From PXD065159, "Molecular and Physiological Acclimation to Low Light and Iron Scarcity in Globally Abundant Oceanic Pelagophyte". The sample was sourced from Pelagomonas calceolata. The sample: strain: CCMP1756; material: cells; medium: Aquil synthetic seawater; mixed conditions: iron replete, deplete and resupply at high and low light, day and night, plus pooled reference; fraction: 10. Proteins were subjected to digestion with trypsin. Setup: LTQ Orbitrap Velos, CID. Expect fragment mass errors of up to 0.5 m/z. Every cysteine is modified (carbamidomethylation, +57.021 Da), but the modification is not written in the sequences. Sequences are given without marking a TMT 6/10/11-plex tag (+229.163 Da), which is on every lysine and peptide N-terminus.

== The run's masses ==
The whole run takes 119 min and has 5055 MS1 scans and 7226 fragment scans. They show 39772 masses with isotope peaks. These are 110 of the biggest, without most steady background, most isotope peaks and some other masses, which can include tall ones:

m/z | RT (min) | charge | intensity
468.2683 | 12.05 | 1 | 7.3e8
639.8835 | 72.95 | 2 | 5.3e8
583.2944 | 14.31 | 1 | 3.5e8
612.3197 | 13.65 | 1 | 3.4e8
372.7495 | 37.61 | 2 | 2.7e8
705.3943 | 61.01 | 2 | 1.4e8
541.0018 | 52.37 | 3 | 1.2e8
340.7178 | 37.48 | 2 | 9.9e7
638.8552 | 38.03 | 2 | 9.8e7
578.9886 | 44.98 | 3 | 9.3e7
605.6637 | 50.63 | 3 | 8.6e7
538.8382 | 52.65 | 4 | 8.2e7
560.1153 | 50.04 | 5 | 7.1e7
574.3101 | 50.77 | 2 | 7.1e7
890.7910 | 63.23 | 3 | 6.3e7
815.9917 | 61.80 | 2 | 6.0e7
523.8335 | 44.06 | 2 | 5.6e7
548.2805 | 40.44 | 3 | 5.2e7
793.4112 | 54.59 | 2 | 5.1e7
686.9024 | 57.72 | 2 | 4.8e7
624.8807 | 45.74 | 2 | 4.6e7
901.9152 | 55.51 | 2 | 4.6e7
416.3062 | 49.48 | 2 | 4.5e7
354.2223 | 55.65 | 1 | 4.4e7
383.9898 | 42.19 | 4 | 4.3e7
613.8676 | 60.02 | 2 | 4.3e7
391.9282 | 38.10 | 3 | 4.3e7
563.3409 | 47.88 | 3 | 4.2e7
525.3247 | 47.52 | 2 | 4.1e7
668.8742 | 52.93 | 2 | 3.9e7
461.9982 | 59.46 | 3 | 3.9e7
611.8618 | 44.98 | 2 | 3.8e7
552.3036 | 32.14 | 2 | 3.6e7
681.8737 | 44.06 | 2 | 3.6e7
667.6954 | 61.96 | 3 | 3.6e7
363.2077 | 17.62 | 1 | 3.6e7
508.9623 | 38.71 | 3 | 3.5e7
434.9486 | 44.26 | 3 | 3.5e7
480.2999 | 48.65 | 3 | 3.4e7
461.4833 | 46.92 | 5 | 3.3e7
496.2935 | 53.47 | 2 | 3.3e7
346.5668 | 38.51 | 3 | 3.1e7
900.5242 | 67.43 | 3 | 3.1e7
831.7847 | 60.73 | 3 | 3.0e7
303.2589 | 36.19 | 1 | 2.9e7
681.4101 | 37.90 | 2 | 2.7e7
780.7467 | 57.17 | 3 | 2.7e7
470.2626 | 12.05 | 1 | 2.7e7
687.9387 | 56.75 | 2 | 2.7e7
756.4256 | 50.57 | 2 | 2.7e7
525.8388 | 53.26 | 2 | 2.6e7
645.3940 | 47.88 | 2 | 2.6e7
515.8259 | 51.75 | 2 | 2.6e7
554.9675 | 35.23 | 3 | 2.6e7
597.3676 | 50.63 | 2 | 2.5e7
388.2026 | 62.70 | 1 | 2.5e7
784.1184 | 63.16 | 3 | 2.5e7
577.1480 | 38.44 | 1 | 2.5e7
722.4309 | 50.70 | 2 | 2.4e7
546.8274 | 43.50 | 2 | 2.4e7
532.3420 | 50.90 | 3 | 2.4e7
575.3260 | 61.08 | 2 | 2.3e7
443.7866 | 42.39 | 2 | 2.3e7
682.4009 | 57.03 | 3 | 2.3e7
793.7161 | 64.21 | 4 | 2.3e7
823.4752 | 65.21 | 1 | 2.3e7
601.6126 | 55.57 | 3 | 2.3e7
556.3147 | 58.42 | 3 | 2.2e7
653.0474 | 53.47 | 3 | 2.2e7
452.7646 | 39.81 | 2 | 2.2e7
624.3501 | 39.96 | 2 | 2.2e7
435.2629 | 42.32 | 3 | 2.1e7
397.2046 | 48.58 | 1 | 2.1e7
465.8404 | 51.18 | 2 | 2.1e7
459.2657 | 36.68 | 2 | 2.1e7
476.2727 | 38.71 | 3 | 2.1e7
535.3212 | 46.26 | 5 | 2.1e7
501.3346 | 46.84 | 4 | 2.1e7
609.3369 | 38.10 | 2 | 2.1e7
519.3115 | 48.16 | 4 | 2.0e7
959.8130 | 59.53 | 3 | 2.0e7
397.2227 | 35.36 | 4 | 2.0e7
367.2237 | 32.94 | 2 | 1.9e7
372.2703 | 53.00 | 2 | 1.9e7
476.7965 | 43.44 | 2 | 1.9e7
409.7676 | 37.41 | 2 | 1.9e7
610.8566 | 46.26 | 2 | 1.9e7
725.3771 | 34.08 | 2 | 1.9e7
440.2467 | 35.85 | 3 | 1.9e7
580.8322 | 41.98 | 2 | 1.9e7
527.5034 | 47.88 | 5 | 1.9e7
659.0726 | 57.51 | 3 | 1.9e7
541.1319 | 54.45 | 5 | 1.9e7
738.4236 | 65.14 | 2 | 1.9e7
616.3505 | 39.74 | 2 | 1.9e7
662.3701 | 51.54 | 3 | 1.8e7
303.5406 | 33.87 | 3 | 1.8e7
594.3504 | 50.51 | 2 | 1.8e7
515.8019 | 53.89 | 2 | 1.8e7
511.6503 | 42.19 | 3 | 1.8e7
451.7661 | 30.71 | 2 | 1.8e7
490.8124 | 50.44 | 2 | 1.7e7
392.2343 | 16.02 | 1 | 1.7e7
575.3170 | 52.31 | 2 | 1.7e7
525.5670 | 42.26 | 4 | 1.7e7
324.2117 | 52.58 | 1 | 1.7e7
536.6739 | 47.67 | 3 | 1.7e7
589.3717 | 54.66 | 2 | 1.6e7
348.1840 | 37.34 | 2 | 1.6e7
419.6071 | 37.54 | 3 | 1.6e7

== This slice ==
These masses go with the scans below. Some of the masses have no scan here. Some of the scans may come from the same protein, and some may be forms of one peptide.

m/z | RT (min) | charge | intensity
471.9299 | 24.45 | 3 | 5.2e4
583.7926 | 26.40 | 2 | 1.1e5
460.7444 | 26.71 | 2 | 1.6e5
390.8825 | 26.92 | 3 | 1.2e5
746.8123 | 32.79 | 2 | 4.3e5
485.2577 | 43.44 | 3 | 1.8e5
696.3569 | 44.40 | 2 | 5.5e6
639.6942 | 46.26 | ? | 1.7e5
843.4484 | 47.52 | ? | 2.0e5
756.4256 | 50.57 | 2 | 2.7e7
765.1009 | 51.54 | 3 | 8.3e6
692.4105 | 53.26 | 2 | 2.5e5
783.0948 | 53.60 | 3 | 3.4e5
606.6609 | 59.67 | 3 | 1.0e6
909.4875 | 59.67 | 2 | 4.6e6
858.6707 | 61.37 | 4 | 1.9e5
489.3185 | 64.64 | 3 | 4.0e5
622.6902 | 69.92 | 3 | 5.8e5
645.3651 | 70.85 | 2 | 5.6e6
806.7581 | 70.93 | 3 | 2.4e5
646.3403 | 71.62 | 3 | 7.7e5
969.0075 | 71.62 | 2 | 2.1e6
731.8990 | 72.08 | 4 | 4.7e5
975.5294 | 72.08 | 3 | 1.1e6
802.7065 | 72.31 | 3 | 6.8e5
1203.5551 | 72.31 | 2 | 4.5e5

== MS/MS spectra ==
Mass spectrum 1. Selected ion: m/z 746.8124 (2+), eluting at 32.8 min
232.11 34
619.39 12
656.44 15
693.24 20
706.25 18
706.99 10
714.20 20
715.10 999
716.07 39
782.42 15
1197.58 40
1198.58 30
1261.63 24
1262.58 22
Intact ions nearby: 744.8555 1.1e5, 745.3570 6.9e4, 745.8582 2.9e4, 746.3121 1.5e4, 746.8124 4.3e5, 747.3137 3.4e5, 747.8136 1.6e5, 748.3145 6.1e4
Best match: CTQYM[Oxidation]CGDGR - probable
Fragment matches:
- 232.11: y2
- 619.39: b3
- 782.42: b4
- 1261.63: b8
- 693.24: y6-18
- 1262.58: b8 M+1

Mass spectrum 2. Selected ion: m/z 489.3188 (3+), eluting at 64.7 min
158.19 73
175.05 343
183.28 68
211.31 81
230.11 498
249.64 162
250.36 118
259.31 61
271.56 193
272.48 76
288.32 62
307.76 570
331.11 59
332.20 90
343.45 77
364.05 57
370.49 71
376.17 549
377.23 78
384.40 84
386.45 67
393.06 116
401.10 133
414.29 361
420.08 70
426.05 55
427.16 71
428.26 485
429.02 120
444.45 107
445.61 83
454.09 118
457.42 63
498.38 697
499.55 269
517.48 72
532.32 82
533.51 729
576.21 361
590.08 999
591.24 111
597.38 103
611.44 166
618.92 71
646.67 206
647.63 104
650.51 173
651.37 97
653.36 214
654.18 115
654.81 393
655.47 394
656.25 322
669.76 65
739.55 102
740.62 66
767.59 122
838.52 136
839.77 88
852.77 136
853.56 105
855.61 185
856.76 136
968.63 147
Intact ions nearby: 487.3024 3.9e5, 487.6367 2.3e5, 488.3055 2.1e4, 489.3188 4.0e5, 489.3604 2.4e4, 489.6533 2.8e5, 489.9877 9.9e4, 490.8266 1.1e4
Best match: LRDLGAIPLLR - confident
Fragment matches:
- 175.05: y1
- 288.32: y2
- 401.10: y3
- 498.38: y4
- 611.44: y5
- 739.55: y7
- 370.49: y7^2+
- 852.77: y8
- 427.16: y8^2+
- 343.45: b1
- 250.36: b2^2+
- 307.76: b3^2+
- 393.06: b5^2+
- 855.61: b6
- 428.26: b6^2+
- 968.63: b7
- 533.51: b8^2+
- 590.08: b9^2+
- 646.67: b10^2+
- 158.19: y1-17
- 597.38: b3-17
- 499.55: y4 M+1

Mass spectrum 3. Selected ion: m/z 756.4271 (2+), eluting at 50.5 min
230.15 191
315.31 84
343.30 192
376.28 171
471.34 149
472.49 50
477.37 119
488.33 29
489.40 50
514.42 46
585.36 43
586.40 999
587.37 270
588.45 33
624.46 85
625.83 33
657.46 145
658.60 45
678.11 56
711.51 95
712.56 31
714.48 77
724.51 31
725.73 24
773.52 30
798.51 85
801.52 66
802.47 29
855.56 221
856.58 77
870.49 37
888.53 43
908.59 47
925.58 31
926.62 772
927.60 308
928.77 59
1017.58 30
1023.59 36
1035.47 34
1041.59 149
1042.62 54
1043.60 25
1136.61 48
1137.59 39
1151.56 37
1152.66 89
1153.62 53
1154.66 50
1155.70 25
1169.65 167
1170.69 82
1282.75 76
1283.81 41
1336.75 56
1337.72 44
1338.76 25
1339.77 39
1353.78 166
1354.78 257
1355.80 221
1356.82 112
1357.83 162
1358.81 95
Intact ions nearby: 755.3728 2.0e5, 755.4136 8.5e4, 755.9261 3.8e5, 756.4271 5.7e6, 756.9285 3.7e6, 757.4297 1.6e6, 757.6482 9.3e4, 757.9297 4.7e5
Best match: IQDAGSSFTK - confident
Fragment matches:
- 376.28: y1
- 477.37: y2
- 624.46: y3
- 711.51: y4
- 798.51: y5
- 855.56: y6
- 926.62: y7
- 1041.59: y8
- 1169.65: y9
- 585.36: y9^2+
- 343.30: b1
- 471.34: b2
- 586.40: b3
- 657.46: b4
- 714.48: b5
- 801.52: b6
- 888.53: b7
- 1035.47: b8
- 1136.61: b9
- 908.59: y7-18
- 1023.59: y8-18
- 1151.56: y9-18
- 1152.66: y9-17
- 870.49: b7-18
- 1017.58: b8-18
- 315.31: a1
- 773.52: a6
- 472.49: b2 M+1
- 587.37: b3 M+1
- 658.60: b4 M+1
- 712.56: y4 M+1
- 802.47: b6 M+1
- 856.58: y6 M+1
- 927.60: y7 M+1
- 1042.62: y8 M+1
- 1137.59: b9 M+1
- 1153.62: y9-17 M+1
- 1170.69: y9 M+1

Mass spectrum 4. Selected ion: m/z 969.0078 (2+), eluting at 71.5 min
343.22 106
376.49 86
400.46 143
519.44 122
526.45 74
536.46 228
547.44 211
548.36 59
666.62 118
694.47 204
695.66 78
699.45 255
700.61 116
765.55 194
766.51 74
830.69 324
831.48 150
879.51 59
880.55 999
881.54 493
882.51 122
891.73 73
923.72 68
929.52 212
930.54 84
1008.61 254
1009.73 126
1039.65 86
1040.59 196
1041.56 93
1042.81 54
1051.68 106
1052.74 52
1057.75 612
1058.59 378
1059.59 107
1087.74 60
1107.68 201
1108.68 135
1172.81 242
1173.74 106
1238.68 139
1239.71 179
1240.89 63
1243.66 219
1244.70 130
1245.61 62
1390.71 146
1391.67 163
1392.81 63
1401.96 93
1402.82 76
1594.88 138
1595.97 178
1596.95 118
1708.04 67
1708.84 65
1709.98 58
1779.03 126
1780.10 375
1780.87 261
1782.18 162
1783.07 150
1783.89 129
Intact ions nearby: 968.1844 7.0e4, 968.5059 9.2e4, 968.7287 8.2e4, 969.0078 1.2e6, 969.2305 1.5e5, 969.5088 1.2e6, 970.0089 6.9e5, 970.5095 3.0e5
Best match: LGFFADQVMYCK - confident
Fragment matches:
- 376.49: y1
- 536.46: y2
- 699.45: y3
- 830.69: y4
- 929.52: y5
- 1057.75: y6
- 1172.81: y7
- 1243.66: y8
- 1390.71: y9
- 1594.88: y11
- 343.22: b1
- 400.46: b2
- 547.44: b3
- 694.47: b4
- 765.55: b5
- 880.55: b6
- 1008.61: b7
- 1107.68: b8
- 1238.68: b9
- 1040.59: y6-17
- 519.44: a3
- 548.36: b3 M+1
- 695.66: b4 M+1
- 700.61: y3 M+1
- 766.51: b5 M+1
- 881.54: b6 M+1
- 930.54: y5 M+1
- 1009.73: b7 M+1
- 1041.56: y6-17 M+1
- 1058.59: y6 M+1
- 1108.68: b8 M+1
- 1173.74: y7 M+1
- 1244.70: y8 M+1

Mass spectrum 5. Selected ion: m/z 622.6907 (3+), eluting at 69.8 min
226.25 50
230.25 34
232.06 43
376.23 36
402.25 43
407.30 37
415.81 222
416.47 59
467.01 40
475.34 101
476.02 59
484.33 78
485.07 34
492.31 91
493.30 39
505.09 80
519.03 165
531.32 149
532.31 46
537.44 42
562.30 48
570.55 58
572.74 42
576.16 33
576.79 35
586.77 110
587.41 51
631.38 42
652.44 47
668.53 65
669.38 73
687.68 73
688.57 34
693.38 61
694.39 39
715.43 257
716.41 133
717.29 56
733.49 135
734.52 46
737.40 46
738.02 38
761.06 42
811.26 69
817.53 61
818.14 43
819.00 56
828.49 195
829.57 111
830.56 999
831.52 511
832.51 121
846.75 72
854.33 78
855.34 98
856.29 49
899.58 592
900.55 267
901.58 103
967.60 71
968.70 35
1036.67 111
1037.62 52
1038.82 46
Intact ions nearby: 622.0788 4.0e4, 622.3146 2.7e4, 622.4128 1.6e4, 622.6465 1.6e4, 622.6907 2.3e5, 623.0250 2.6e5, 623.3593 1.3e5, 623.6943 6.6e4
Best match: WDAILAHPQIVFAR - confident
Fragment matches:
- 492.31: y4
- 733.49: y6
- 830.56: y7
- 415.81: y7^2+
- 967.60: y8
- 668.53: y12^2+
- 531.32: b2
- 715.43: b4
- 828.49: b5
- 899.58: b6
- 1036.67: b7
- 519.03: b7^2+
- 631.38: b9^2+
- 376.23: y3-17
- 475.34: y4-17
- 587.41: y5-18
- 493.30: y4 M+1
- 532.31: b2 M+1
- 734.52: y6 M+1
- 829.57: b5 M+1
- 831.52: y7 M+1
- 900.55: b6 M+1
- 968.70: y8 M+1
- 1037.62: b7 M+1

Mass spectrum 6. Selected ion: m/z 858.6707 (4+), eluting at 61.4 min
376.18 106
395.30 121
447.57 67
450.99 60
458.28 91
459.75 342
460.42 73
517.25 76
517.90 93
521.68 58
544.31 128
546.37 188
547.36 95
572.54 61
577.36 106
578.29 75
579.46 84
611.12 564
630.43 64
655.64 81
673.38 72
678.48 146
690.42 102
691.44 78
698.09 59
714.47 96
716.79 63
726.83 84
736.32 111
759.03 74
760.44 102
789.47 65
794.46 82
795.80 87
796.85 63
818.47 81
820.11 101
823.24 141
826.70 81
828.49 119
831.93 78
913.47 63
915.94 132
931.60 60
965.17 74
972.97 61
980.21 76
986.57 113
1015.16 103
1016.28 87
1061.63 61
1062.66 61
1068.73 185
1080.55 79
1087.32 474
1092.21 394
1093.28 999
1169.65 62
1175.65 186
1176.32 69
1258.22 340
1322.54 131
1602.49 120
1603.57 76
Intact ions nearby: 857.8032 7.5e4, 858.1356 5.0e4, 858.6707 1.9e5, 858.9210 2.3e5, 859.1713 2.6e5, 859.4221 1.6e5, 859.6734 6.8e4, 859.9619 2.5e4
Best match: CSTLCNTCNFDKYFEDEVTGKR - confident
Fragment matches:
- 690.42: y4
- 789.47: y5
- 395.30: y5^2+
- 459.75: y6^2+
- 517.25: y7^2+
- 655.64: y9^2+
- 915.94: y11^2+
- 611.12: y11^3+
- 972.97: y12^2+
- 698.09: y13^3+
- 736.32: y14^3+
- 823.24: y16^3+
- 1015.16: y21^3+
- 1602.49: b11
- 1322.54: b9-18 or b17^2+
- 1603.57: b11 M+1

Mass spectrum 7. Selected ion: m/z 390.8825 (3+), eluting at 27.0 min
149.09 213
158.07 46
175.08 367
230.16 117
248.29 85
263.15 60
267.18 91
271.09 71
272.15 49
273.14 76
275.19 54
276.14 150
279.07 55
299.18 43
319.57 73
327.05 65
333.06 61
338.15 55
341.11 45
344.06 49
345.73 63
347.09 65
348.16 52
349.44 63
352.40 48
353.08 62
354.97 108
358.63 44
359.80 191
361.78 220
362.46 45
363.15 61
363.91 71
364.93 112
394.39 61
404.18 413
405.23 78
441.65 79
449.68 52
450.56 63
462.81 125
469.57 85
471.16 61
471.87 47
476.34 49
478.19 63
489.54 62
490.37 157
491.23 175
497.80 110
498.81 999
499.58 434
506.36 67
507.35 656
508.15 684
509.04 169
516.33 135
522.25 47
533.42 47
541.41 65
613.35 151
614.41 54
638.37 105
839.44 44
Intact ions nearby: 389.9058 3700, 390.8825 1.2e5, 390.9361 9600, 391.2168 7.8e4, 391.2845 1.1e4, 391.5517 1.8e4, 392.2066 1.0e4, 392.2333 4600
Best match: FRPHGGDR - probable
Fragment matches:
- 175.08: y1
- 347.09: y3
- 404.18: y4
- 271.09: y5^2+
- 638.37: y6
- 533.42: b2
- 267.18: b2^2+
- 498.81: b7^2+
- 273.14: y2-17
- 516.33: b2-17
- 613.35: b3-17
- 405.23: y4 M+1
- 614.41: b3-17 M+1

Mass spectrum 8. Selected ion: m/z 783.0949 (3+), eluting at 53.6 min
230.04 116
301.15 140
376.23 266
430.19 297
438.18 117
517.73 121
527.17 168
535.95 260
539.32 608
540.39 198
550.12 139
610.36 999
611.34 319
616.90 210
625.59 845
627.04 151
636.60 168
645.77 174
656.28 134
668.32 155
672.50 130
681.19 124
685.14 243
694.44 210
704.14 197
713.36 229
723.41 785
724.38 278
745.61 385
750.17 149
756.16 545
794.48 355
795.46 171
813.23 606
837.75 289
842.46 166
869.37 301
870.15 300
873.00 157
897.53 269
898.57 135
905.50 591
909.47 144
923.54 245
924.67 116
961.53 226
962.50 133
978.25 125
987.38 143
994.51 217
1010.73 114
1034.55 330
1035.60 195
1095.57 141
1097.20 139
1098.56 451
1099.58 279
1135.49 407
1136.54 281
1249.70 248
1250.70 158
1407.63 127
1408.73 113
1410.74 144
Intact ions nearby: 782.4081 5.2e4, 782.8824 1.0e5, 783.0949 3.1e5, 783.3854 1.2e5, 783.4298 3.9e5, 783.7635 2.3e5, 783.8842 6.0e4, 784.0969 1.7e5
Best match: VIM[Oxidation]VTGDHPGTAEAIAYK - confident
Fragment matches:
- 376.23: y1
- 539.32: y2
- 610.36: y3
- 723.41: y4
- 794.48: y5
- 923.54: y6
- 994.51: y7
- 1095.57: y8
- 1249.70: y10
- 625.59: y10^2+
- 961.53: b7
- 1098.56: b8
- 627.04: b10^2+
- 713.36: b12^2+
- 813.23: b14^2+
- 869.37: b15^2+
- 301.15: a1
- 540.39: y2 M+1
- 611.34: y3 M+1
- 724.38: y4 M+1
- 795.46: y5 M+1
- 924.67: y6 M+1
- 962.50: b7 M+1
- 1099.58: b8 M+1
- 1250.70: y10 M+1

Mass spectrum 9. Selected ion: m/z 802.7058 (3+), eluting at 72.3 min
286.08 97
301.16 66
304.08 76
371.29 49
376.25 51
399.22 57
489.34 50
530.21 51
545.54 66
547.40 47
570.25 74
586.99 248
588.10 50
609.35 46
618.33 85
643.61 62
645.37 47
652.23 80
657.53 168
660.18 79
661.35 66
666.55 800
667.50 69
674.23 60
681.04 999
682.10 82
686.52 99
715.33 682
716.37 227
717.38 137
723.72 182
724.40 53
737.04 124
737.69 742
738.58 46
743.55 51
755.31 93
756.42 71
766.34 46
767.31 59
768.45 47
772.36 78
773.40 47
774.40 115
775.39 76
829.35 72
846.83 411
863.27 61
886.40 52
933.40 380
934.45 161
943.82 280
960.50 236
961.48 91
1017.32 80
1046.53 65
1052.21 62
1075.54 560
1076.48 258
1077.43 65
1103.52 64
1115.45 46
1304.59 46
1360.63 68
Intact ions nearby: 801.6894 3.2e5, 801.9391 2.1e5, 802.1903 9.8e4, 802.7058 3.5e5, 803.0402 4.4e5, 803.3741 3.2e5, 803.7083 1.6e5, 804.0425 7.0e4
Best match: APGDFGWDPMGLMSPANEER - confident
Fragment matches:
- 304.08: y2
- 618.33: y5
- 715.33: y6
- 933.40: y8
- 1046.53: y9
- 1103.52: y10
- 666.55: y12^2+
- 723.72: y13^2+
- 301.16: b1
- 570.25: b4
- 774.40: b6
- 960.50: b7
- 1075.54: b8
- 586.99: b9^2+
- 652.23: b10^2+
- 1360.63: b11
- 681.04: b11^2+
- 737.69: b12^2+
- 846.83: b14^2+
- 1052.21: b18^2+
- 530.21: y4-17
- 657.53: y12-18^2+
- 286.08: y2-18 or b4^2+
- 716.37: y6 M+1
- 934.45: y8 M+1
- 961.48: b7 M+1
- 1076.48: b8 M+1

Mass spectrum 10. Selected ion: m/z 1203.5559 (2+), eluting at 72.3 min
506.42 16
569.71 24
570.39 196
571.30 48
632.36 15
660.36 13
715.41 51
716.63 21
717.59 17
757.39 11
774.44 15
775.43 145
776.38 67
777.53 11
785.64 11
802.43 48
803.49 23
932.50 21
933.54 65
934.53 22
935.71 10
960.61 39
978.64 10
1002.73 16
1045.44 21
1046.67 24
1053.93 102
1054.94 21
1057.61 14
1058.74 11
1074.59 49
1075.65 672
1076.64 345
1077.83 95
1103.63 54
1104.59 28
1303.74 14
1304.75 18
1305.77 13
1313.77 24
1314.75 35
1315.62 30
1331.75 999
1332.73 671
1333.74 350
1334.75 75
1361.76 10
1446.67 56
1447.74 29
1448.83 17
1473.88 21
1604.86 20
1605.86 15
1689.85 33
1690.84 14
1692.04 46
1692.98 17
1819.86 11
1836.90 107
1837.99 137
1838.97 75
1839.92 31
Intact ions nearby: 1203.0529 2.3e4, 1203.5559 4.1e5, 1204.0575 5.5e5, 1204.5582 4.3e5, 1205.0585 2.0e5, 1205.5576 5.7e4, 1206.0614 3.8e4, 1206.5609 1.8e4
The same neutral mass as scan 9, at another charge and at about the same time. Recurring here: that scan's b4, b7, b8, y6, y8, y9 and y10.
Best match: APGDFGWDPMGLMSPANEER - confident
Fragment matches:
- 715.41: y6
- 802.43: y7
- 933.54: y8
- 1046.67: y9
- 1103.63: y10
- 1331.75: y12
- 1446.67: y13
- 1689.85: y15
- 1836.90: y16
- 1053.93: y19^2+
- 570.39: b4
- 960.61: b7
- 1075.65: b8
- 1303.74: b10
- 1473.88: b12
- 1604.86: b13
- 1692.04: b14
- 1313.77: y12-18
- 1314.75: y12-17
- 1057.61: b8-18
- 932.50: a7
- 571.30: b4 M+1
- 803.49: y7 M+1
- 934.53: y8 M+1
- 1058.74: b8-18 M+1
- 1076.64: b8 M+1
- 1104.59: y10 M+1
- 1315.62: y12-17 M+1
- 1332.73: y12 M+1
- 1447.74: y13 M+1
- 1605.86: b13 M+1
- 1690.84: y15 M+1
- 1692.98: b14 M+1
- 1837.99: y16 M+1

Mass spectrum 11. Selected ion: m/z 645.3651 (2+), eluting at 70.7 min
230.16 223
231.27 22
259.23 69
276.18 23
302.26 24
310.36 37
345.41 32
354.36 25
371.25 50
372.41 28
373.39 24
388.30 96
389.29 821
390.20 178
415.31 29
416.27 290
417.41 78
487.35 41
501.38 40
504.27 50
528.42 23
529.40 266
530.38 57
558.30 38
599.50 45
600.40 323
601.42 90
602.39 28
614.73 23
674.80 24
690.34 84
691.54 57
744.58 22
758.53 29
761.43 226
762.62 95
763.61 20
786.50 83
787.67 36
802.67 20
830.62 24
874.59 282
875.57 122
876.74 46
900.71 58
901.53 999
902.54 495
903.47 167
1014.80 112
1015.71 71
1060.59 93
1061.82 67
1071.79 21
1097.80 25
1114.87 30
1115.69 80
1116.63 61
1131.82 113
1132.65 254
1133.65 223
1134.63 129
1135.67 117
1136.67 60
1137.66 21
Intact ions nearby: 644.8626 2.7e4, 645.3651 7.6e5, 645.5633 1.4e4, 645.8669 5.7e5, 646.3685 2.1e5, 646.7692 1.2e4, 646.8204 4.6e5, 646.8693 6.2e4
Best match: WLAWDITR - confident
Fragment matches:
- 276.18: y2
- 389.29: y3
- 504.27: y4
- 690.34: y5
- 761.43: y6
- 874.59: y7
- 416.27: b1
- 529.40: b2
- 600.40: b3
- 786.50: b4
- 901.53: b5
- 1115.69: b7
- 259.23: y2-17
- 371.25: y3-18
- 487.35: y4-17
- 388.30: a1
- 501.38: a2
- 758.53: a4
- 390.20: y3 M+1
- 417.41: b1 M+1
- 530.38: b2 M+1
- 601.42: b3 M+1
- 762.62: y6 M+1
- 787.67: b4 M+1
- 875.57: y7 M+1
- 902.54: b5 M+1
- 1116.63: b7 M+1

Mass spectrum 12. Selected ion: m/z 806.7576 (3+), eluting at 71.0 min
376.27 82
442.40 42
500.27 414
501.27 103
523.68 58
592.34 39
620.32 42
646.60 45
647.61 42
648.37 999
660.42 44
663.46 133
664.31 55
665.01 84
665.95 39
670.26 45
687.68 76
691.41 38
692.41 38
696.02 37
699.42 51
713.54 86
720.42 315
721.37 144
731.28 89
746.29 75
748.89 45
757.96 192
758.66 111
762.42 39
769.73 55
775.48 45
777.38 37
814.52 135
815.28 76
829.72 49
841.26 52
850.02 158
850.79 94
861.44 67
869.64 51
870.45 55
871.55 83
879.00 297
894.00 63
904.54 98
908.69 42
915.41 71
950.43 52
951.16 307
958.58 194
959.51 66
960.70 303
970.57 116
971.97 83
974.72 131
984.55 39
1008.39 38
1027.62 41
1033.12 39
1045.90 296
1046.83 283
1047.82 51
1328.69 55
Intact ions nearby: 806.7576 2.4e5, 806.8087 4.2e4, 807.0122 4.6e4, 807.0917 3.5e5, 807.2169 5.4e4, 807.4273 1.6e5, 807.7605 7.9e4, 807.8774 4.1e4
Best match: LVSTGAAESPDAWLAGYPLDR - confident
Fragment matches:
- 500.27: y4
- 663.46: y5
- 720.42: y6
- 904.54: y8
- 731.28: y13^2+
- 442.40: b2
- 829.72: b7
- 958.58: b8
- 1328.69: b12
- 665.01: b12^2+
- 757.96: b13^2+
- 814.52: b14^2+
- 850.02: b15^2+
- 1027.62: b9-18
- 951.16: b17-18^2+
- 501.27: y4 M+1
- 664.31: y5 M+1
- 721.37: y6 M+1
- 959.51: b8 M+1

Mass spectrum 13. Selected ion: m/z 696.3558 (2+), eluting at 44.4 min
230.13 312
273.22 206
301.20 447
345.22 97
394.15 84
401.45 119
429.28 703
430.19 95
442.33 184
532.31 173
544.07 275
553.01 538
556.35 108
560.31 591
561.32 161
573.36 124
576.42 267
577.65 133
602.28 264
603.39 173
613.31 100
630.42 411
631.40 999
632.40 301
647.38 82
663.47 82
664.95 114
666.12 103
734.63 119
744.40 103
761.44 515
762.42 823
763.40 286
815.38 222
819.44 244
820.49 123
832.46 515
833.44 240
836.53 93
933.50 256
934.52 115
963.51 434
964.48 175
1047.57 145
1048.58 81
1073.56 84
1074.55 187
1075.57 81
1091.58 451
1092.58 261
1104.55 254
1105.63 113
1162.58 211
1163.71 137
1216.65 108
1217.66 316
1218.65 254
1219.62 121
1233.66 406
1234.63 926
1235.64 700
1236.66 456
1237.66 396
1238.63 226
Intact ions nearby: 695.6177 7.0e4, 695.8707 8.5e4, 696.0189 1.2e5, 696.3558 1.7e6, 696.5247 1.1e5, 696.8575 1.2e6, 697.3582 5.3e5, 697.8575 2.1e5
Best match: AQMAMGNNGLR - confident
Fragment matches:
- 345.22: y3
- 573.36: y5
- 630.42: y6
- 761.44: y7
- 832.46: y8
- 963.51: y9
- 1091.58: y10
- 301.20: b1
- 429.28: b2
- 560.31: b3
- 631.40: b4
- 762.42: b5
- 819.44: b6
- 933.50: b7
- 1047.57: b8
- 1104.55: b9
- 1217.66: b10
- 442.33: y4-17
- 556.35: y5-17
- 1073.56: y10-18
- 1074.55: y10-17
- 273.22: a1
- 532.31: a3
- 613.31: b4-18 or y6-17
- 744.40: b5-18 or y7-17
- 430.19: b2 M+1
- 561.32: b3 M+1
- 632.40: b4 M+1
- 763.40: b5 M+1
- 820.49: b6 M+1
- 833.44: y8 M+1
- 934.52: b7 M+1
- 964.48: y9 M+1
- 1048.58: b8 M+1
- 1075.57: y10-17 M+1
- 1092.58: y10 M+1
- 1105.63: b9 M+1
- 1218.65: b10 M+1

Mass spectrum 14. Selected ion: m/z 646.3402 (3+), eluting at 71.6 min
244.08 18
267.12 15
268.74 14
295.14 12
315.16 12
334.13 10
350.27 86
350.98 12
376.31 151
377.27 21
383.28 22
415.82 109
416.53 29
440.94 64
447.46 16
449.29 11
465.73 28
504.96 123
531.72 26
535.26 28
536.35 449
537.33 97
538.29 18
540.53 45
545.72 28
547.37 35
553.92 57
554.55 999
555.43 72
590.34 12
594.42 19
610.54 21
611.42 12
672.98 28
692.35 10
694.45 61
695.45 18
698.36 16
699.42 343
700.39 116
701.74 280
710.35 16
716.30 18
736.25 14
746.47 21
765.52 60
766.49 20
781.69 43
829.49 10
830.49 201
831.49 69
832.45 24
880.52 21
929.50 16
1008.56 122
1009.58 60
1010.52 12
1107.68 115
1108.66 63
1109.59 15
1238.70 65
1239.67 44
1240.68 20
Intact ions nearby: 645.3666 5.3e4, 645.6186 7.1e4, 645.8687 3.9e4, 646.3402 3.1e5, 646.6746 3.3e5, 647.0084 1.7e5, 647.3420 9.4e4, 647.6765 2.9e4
Same neutral mass as scan 4, at another charge and at about the same time. Shared peaks include that scan's b6, b7, b8, b9, y1, y2, y3 and y4.
Best match: LGFFADQVMYCK - confident
Fragment matches:
- 376.31: y1
- 536.35: y2
- 699.42: y3
- 350.27: y3^2+
- 830.49: y4
- 415.82: y4^2+
- 547.37: b3
- 694.45: b4
- 765.52: b5
- 880.52: b6
- 440.94: b6^2+
- 1008.56: b7
- 504.96: b7^2+
- 1107.68: b8
- 554.55: b8^2+
- 1238.70: b9
- 701.74: b10^2+
- 377.27: y1 M+1
- 537.33: y2 M+1
- 695.45: b4 M+1
- 700.39: y3 M+1
- 766.49: b5 M+1
- 831.49: y4 M+1
- 1009.58: b7 M+1
- 1108.66: b8 M+1
- 1239.67: b9 M+1

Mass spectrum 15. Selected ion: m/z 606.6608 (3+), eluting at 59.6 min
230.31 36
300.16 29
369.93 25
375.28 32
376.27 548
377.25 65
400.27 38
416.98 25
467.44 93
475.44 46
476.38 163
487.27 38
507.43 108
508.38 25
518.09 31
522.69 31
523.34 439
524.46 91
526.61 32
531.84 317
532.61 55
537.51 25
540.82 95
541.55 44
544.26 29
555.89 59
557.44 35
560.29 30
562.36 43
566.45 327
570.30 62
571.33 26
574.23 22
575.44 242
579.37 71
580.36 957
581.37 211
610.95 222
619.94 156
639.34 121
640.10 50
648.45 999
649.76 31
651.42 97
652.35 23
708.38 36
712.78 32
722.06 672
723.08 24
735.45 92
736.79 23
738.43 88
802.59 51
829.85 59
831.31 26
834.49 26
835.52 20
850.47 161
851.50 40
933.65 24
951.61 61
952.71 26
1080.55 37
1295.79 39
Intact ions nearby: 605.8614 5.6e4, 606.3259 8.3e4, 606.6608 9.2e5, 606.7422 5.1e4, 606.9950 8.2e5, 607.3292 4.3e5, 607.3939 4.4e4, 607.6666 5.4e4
Best match: GISTFDTESAGFK - confident
Fragment matches:
- 376.27: y1
- 523.34: y2
- 580.36: y3
- 651.42: y4
- 738.43: y5
- 400.27: b2
- 487.27: b3
- 735.45: b5
- 850.47: b6
- 476.38: b7^2+
- 1080.55: b8
- 540.82: b8^2+
- 619.94: b10^2+
- 648.45: b11^2+
- 722.06: b12^2+
- 562.36: y3-18
- 570.30: b4-18
- 467.44: b7-18^2+
- 531.84: b8-18^2+
- 575.44: b9-18^2+
- 610.95: b10-18^2+
- 639.34: b11-18^2+
- 377.25: y1 M+1
- 524.46: y2 M+1
- 571.33: b4-18 M+1
- 581.37: y3 M+1
- 652.35: y4 M+1
- 851.50: b6 M+1

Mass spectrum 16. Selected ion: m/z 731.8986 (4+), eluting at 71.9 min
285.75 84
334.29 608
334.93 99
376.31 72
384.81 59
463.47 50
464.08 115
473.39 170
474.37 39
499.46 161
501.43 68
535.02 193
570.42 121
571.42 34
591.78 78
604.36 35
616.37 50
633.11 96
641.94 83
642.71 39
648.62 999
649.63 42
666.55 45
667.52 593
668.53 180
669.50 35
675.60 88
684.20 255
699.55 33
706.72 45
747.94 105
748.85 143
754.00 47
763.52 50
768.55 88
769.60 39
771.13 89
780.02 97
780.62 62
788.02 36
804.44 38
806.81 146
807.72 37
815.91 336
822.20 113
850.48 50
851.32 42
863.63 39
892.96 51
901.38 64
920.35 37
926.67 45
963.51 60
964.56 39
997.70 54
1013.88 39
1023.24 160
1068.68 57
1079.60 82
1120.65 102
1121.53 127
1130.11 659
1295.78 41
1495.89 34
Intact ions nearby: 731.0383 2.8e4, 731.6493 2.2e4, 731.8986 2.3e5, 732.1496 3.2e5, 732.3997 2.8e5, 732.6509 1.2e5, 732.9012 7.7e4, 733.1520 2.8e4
Best match: GLTPEQAAANLAEFGTNELTPPPK - confident
Fragment matches:
- 376.31: y1
- 473.39: y2
- 570.42: y3
- 285.75: y3^2+
- 667.52: y4
- 334.29: y4^2+
- 768.55: y5
- 384.81: y5^2+
- 641.94: y10^2+
- 780.02: y12^2+
- 815.91: y13^2+
- 501.43: b3
- 926.67: b7
- 464.08: b7^2+
- 997.70: b8
- 499.46: b8^2+
- 1068.68: b9
- 535.02: b9^2+
- 1295.78: b11
- 648.62: b11^2+
- 684.20: b12^2+
- 1495.89: b13
- 748.85: b13^2+
- 822.20: b14^2+
- 850.48: b15^2+
- 771.13: y12-18^2+
- 1120.65: b20-18^2+
- 806.81: y13-18^2+ or y13-17^2+
- 474.37: y2 M+1
- 571.42: y3 M+1
- 668.53: y4 M+1
- 769.60: y5 M+1

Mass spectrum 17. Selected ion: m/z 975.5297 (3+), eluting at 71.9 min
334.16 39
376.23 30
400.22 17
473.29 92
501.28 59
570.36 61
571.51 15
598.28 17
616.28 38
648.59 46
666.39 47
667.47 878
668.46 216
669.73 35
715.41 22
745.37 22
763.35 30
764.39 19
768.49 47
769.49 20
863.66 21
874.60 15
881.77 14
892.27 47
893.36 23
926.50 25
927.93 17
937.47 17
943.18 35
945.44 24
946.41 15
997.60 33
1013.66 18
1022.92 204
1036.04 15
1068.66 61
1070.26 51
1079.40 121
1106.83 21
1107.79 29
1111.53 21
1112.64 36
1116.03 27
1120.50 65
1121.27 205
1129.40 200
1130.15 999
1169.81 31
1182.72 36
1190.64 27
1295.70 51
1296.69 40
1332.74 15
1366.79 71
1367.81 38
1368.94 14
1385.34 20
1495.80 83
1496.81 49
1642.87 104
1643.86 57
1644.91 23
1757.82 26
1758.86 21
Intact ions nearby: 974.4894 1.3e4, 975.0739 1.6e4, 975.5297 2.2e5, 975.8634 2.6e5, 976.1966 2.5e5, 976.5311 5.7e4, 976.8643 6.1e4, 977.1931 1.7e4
The same neutral mass as scan 16, in a different charge state and at about the same time. The peaks in common include that scan's b11, b13, y1, y2, y3, y4, y4^2+ and y5.
Best match: GLTPEQAAANLAEFGTNELTPPPK - confident
Fragment matches:
- 376.23: y1
- 473.29: y2
- 570.36: y3
- 667.47: y4
- 334.16: y4^2+
- 768.49: y5
- 715.41: y11^2+
- 400.22: b2
- 501.28: b3
- 598.28: b4
- 926.50: b7
- 997.60: b8
- 1068.66: b9
- 1182.72: b10
- 1295.70: b11
- 1366.79: b12
- 1495.80: b13
- 1642.87: b14
- 1022.92: b18^2+
- 1079.40: b19^2+
- 1129.40: b20^2+
- 571.51: y3 M+1
- 668.46: y4 M+1
- 769.49: y5 M+1
- 1296.69: b11 M+1
- 1367.81: b12 M+1
- 1496.81: b13 M+1
- 1643.86: b14 M+1

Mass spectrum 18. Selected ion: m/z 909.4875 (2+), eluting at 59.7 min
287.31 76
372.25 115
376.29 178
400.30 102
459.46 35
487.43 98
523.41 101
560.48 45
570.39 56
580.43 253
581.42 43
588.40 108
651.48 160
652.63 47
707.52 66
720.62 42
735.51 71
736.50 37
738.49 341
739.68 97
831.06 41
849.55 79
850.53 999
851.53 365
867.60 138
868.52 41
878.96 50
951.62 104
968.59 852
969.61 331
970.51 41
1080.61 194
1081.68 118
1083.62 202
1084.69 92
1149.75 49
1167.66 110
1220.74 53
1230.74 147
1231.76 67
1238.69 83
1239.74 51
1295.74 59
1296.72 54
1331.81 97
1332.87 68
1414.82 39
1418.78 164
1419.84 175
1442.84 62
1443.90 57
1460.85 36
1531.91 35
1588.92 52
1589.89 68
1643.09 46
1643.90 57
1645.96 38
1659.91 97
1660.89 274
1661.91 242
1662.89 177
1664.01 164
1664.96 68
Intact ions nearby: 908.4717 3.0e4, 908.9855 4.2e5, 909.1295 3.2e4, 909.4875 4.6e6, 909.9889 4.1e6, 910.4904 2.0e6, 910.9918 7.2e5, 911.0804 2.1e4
The same neutral mass as scan 15, at another charge and at about the same time. Recurring here: scan 15's b5, b6, b8, y1, y2, y3, y4 and y5.
Best match: GISTFDTESAGFK - confident
Fragment matches:
- 376.29: y1
- 523.41: y2
- 580.43: y3
- 651.48: y4
- 738.49: y5
- 867.60: y6
- 968.59: y7
- 1083.62: y8
- 1230.74: y9
- 1331.81: y10
- 1418.78: y11
- 1531.91: y12
- 287.31: b1
- 400.30: b2
- 487.43: b3
- 588.40: b4
- 735.51: b5
- 850.53: b6
- 951.62: b7
- 1080.61: b8
- 1167.66: b9
- 1238.69: b10
- 1295.74: b11
- 1442.84: b12
- 720.62: y5-18
- 849.55: y6-18
- 570.39: b4-18
- 1149.75: b9-18
- 1220.74: b10-18
- 372.25: a2
- 459.46: a3
- 560.48: a4
- 707.52: a5
- 1414.82: a12
- 581.42: y3 M+1
- 652.63: y4 M+1
- 736.50: b5 M+1
- 739.68: y5 M+1
- 851.53: b6 M+1
- 868.52: y6 M+1
- 969.61: y7 M+1
- 1081.68: b8 M+1
- 1084.69: y8 M+1
- 1231.76: y9 M+1
- 1239.74: b10 M+1
- 1296.72: b11 M+1
- 1332.87: y10 M+1
- 1419.84: y11 M+1
- 1443.90: b12 M+1

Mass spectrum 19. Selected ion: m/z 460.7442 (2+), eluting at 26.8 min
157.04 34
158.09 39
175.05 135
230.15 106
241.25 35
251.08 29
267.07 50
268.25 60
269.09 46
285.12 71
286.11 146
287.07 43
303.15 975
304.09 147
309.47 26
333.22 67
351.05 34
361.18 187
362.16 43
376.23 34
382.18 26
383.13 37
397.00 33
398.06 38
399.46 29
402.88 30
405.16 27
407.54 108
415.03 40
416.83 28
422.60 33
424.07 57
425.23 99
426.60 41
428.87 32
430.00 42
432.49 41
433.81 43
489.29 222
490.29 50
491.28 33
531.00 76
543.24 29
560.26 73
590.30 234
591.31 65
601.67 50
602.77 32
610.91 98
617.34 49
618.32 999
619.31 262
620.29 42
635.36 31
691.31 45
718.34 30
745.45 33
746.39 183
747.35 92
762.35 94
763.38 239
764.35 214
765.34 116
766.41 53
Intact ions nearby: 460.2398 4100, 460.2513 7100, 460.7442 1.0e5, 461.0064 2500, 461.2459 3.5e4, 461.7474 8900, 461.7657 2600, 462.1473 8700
Best match: no reliable match

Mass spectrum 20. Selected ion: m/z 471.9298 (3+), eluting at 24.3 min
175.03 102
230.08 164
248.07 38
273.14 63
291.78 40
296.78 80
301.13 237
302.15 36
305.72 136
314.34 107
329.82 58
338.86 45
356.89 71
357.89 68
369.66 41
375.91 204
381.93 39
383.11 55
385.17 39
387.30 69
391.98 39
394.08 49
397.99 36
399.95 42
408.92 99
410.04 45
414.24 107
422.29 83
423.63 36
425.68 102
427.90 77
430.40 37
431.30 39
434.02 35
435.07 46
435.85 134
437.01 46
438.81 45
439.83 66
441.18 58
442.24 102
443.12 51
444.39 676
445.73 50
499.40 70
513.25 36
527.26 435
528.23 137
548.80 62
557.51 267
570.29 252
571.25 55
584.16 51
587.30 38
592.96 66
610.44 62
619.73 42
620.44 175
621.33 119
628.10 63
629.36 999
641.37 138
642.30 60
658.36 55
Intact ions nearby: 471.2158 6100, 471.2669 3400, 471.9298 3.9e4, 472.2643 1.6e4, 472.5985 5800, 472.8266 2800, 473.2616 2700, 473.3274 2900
Best match: APETQAGAQRR - confident
Fragment matches:
- 175.03: y1
- 230.08: y3^2+
- 587.30: y5
- 658.36: y6
- 444.39: y8^2+
- 296.78: y8^3+
- 557.51: y10^2+
- 301.13: b1
- 527.26: b3
- 414.24: b6^2+
- 620.44: b10^2+
- 442.24: y3-17
- 570.29: y5-17
- 528.23: b3 M+1
- 571.25: y5-17 M+1

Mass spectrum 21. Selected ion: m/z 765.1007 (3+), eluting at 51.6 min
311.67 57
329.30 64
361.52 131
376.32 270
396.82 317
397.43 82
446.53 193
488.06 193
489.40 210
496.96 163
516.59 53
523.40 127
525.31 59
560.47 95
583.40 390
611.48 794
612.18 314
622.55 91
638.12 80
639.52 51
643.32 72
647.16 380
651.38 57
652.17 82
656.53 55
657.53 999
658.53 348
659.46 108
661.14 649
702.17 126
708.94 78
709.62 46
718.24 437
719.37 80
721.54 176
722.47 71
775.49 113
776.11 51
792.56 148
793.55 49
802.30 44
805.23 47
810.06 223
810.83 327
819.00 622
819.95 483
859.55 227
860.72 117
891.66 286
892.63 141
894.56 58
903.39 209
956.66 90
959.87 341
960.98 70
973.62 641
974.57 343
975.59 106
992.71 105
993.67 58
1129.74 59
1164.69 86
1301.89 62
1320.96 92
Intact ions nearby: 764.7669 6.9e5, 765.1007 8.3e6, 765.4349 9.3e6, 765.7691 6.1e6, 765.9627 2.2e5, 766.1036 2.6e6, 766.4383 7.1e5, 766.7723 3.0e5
Best match: VGHVVAVTGDGVNDSPALK - confident
Fragment matches:
- 376.32: y1
- 489.40: y2
- 560.47: y3
- 657.53: y4
- 859.55: y6
- 973.62: y7
- 1129.74: y9
- 1301.89: y11
- 651.38: y11^2+
- 702.17: y12^2+
- 329.30: b1
- 523.40: b3
- 311.67: b4^2+
- 721.54: b5
- 361.52: b5^2+
- 792.56: b6
- 396.82: b6^2+
- 891.66: b7
- 446.53: b7^2+
- 992.71: b8
- 496.96: b8^2+
- 525.31: b9^2+
- 1164.69: b10
- 611.48: b11^2+
- 661.14: b12^2+
- 718.24: b13^2+
- 775.49: b14^2+
- 819.00: b15^2+
- 903.39: b17^2+
- 959.87: b18^2+
- 639.52: y4-18
- 956.66: y7-17
- 516.59: b9-18^2+
- 652.17: b12-18^2+
- 708.94: b13-18^2+
- 810.06: b15-18^2+
- 658.53: y4 M+1
- 722.47: b5 M+1
- 793.55: b6 M+1
- 860.72: y6 M+1
- 892.63: b7 M+1
- 974.57: y7 M+1
- 993.67: b8 M+1

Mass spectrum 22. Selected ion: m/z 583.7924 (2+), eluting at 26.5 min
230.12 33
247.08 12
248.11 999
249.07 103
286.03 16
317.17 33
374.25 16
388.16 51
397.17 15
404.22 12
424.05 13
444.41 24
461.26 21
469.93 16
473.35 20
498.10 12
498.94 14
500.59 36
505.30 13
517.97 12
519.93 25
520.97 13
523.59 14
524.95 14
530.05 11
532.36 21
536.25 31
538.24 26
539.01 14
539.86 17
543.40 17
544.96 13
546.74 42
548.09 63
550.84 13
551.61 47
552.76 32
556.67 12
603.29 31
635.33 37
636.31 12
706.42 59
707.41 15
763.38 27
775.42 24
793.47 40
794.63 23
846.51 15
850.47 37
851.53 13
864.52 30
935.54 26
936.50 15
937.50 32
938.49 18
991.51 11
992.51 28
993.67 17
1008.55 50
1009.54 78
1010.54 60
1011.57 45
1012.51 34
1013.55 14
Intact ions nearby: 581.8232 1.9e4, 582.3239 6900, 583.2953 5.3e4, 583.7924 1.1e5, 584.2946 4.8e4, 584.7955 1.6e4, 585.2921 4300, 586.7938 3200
Best match: SSCAASAAGR - confident
Fragment matches:
- 461.26: y5
- 532.36: y6
- 603.29: y7
- 763.38: y8
- 850.47: y9
- 317.17: b1
- 635.33: b4
- 706.42: b5
- 793.47: b6
- 864.52: b7
- 935.54: b8
- 992.51: b9
- 775.42: b6-18
- 536.25: a3
- 636.31: b4 M+1
- 707.41: b5 M+1
- 794.63: b6 M+1
- 851.53: y9 M+1
- 936.50: b8 M+1
- 993.67: b9 M+1

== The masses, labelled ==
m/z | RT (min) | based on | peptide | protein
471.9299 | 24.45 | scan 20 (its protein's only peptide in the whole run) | APETQAGAQRR | Uncharacterized protein (A0A8J2SUN4) (rests on one peptide)
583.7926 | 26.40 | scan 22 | SSCAASAAGR | Uncharacterized protein (A0A7S4E7U3)
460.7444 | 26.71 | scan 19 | unlabelled | -
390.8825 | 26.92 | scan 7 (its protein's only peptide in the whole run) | FRPHGGDR | Anaphase-promoting complex subunit 4 WD40 domain-containing protein (A0A7S4A4J1) (rests on one peptide)
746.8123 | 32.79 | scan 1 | CTQYM[Oxidation]CGDGR | Cation-transporting P-type ATPase N-terminal domain-containing protein (A0A8J2T1N8)
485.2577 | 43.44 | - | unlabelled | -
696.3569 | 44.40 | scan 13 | AQMAMGNNGLR | Cation-transporting P-type ATPase N-terminal domain-containing protein (A0A8J2T1N8)
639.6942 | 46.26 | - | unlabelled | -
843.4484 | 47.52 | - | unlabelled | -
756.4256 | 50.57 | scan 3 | IQDAGSSFTK | Cation-transporting P-type ATPase N-terminal domain-containing protein (A0A8J2T1N8)
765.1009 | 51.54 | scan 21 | VGHVVAVTGDGVNDSPALK | Cation-transporting P-type ATPase N-terminal domain-containing protein (A0A8J2T1N8)
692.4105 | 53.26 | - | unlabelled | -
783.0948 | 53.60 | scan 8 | VIM[Oxidation]VTGDHPGTAEAIAYK | Cation-transporting P-type ATPase N-terminal domain-containing protein (A0A8J2T1N8)
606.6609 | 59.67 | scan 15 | GISTFDTESAGFK | Cation-transporting P-type ATPase N-terminal domain-containing protein (A0A8J2T1N8)
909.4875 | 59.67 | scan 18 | GISTFDTESAGFK | Cation-transporting P-type ATPase N-terminal domain-containing protein (A0A8J2T1N8)
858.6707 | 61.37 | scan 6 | CSTLCNTCNFDKYFEDEVTGKR | Cation-transporting P-type ATPase N-terminal domain-containing protein (A0A8J2T1N8)
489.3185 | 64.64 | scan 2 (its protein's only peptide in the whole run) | LRDLGAIPLLR | Vacuolar protein 8 (A0A8J2SA02) (rests on one peptide)
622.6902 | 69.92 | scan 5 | WDAILAHPQIVFAR | Cation-transporting P-type ATPase N-terminal domain-containing protein (A0A8J2T1N8)
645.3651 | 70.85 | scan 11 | WLAWDITR | Cation-transporting P-type ATPase N-terminal domain-containing protein (A0A8J2T1N8)
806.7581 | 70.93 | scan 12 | LVSTGAAESPDAWLAGYPLDR | histone acetyltransferase (A0A8J2T1L7)
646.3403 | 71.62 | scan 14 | LGFFADQVMYCK | Cation-transporting P-type ATPase N-terminal domain-containing protein (A0A8J2T1N8)
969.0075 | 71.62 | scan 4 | LGFFADQVMYCK | Cation-transporting P-type ATPase N-terminal domain-containing protein (A0A8J2T1N8)
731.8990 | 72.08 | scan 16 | GLTPEQAAANLAEFGTNELTPPPK | Cation-transporting P-type ATPase N-terminal domain-containing protein (A0A8J2T1N8)
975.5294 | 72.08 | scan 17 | GLTPEQAAANLAEFGTNELTPPPK | Cation-transporting P-type ATPase N-terminal domain-containing protein (A0A8J2T1N8)
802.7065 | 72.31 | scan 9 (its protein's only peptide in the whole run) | APGDFGWDPMGLMSPANEER | Uncharacterized protein (A0A8J2X663) (rests on one peptide)
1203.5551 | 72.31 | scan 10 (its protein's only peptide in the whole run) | APGDFGWDPMGLMSPANEER | Uncharacterized protein (A0A8J2X663) (rests on one peptide)

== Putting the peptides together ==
- Scans 1, 3, 4, 5, 6, 8, 11, 13, 14, 15, 16, 17, 18 and 21: 11 peptides of Cation-transporting P-type ATPase N-terminal domain-containing protein (PECAL_6P04890, A0A8J2T1N8). These scans cover residues 53-76, 387-409, 414-435, 546-555, 570-580, 681-698, 751-764, 780-798, 968-979 and 1115-1122 of its 1532 residues.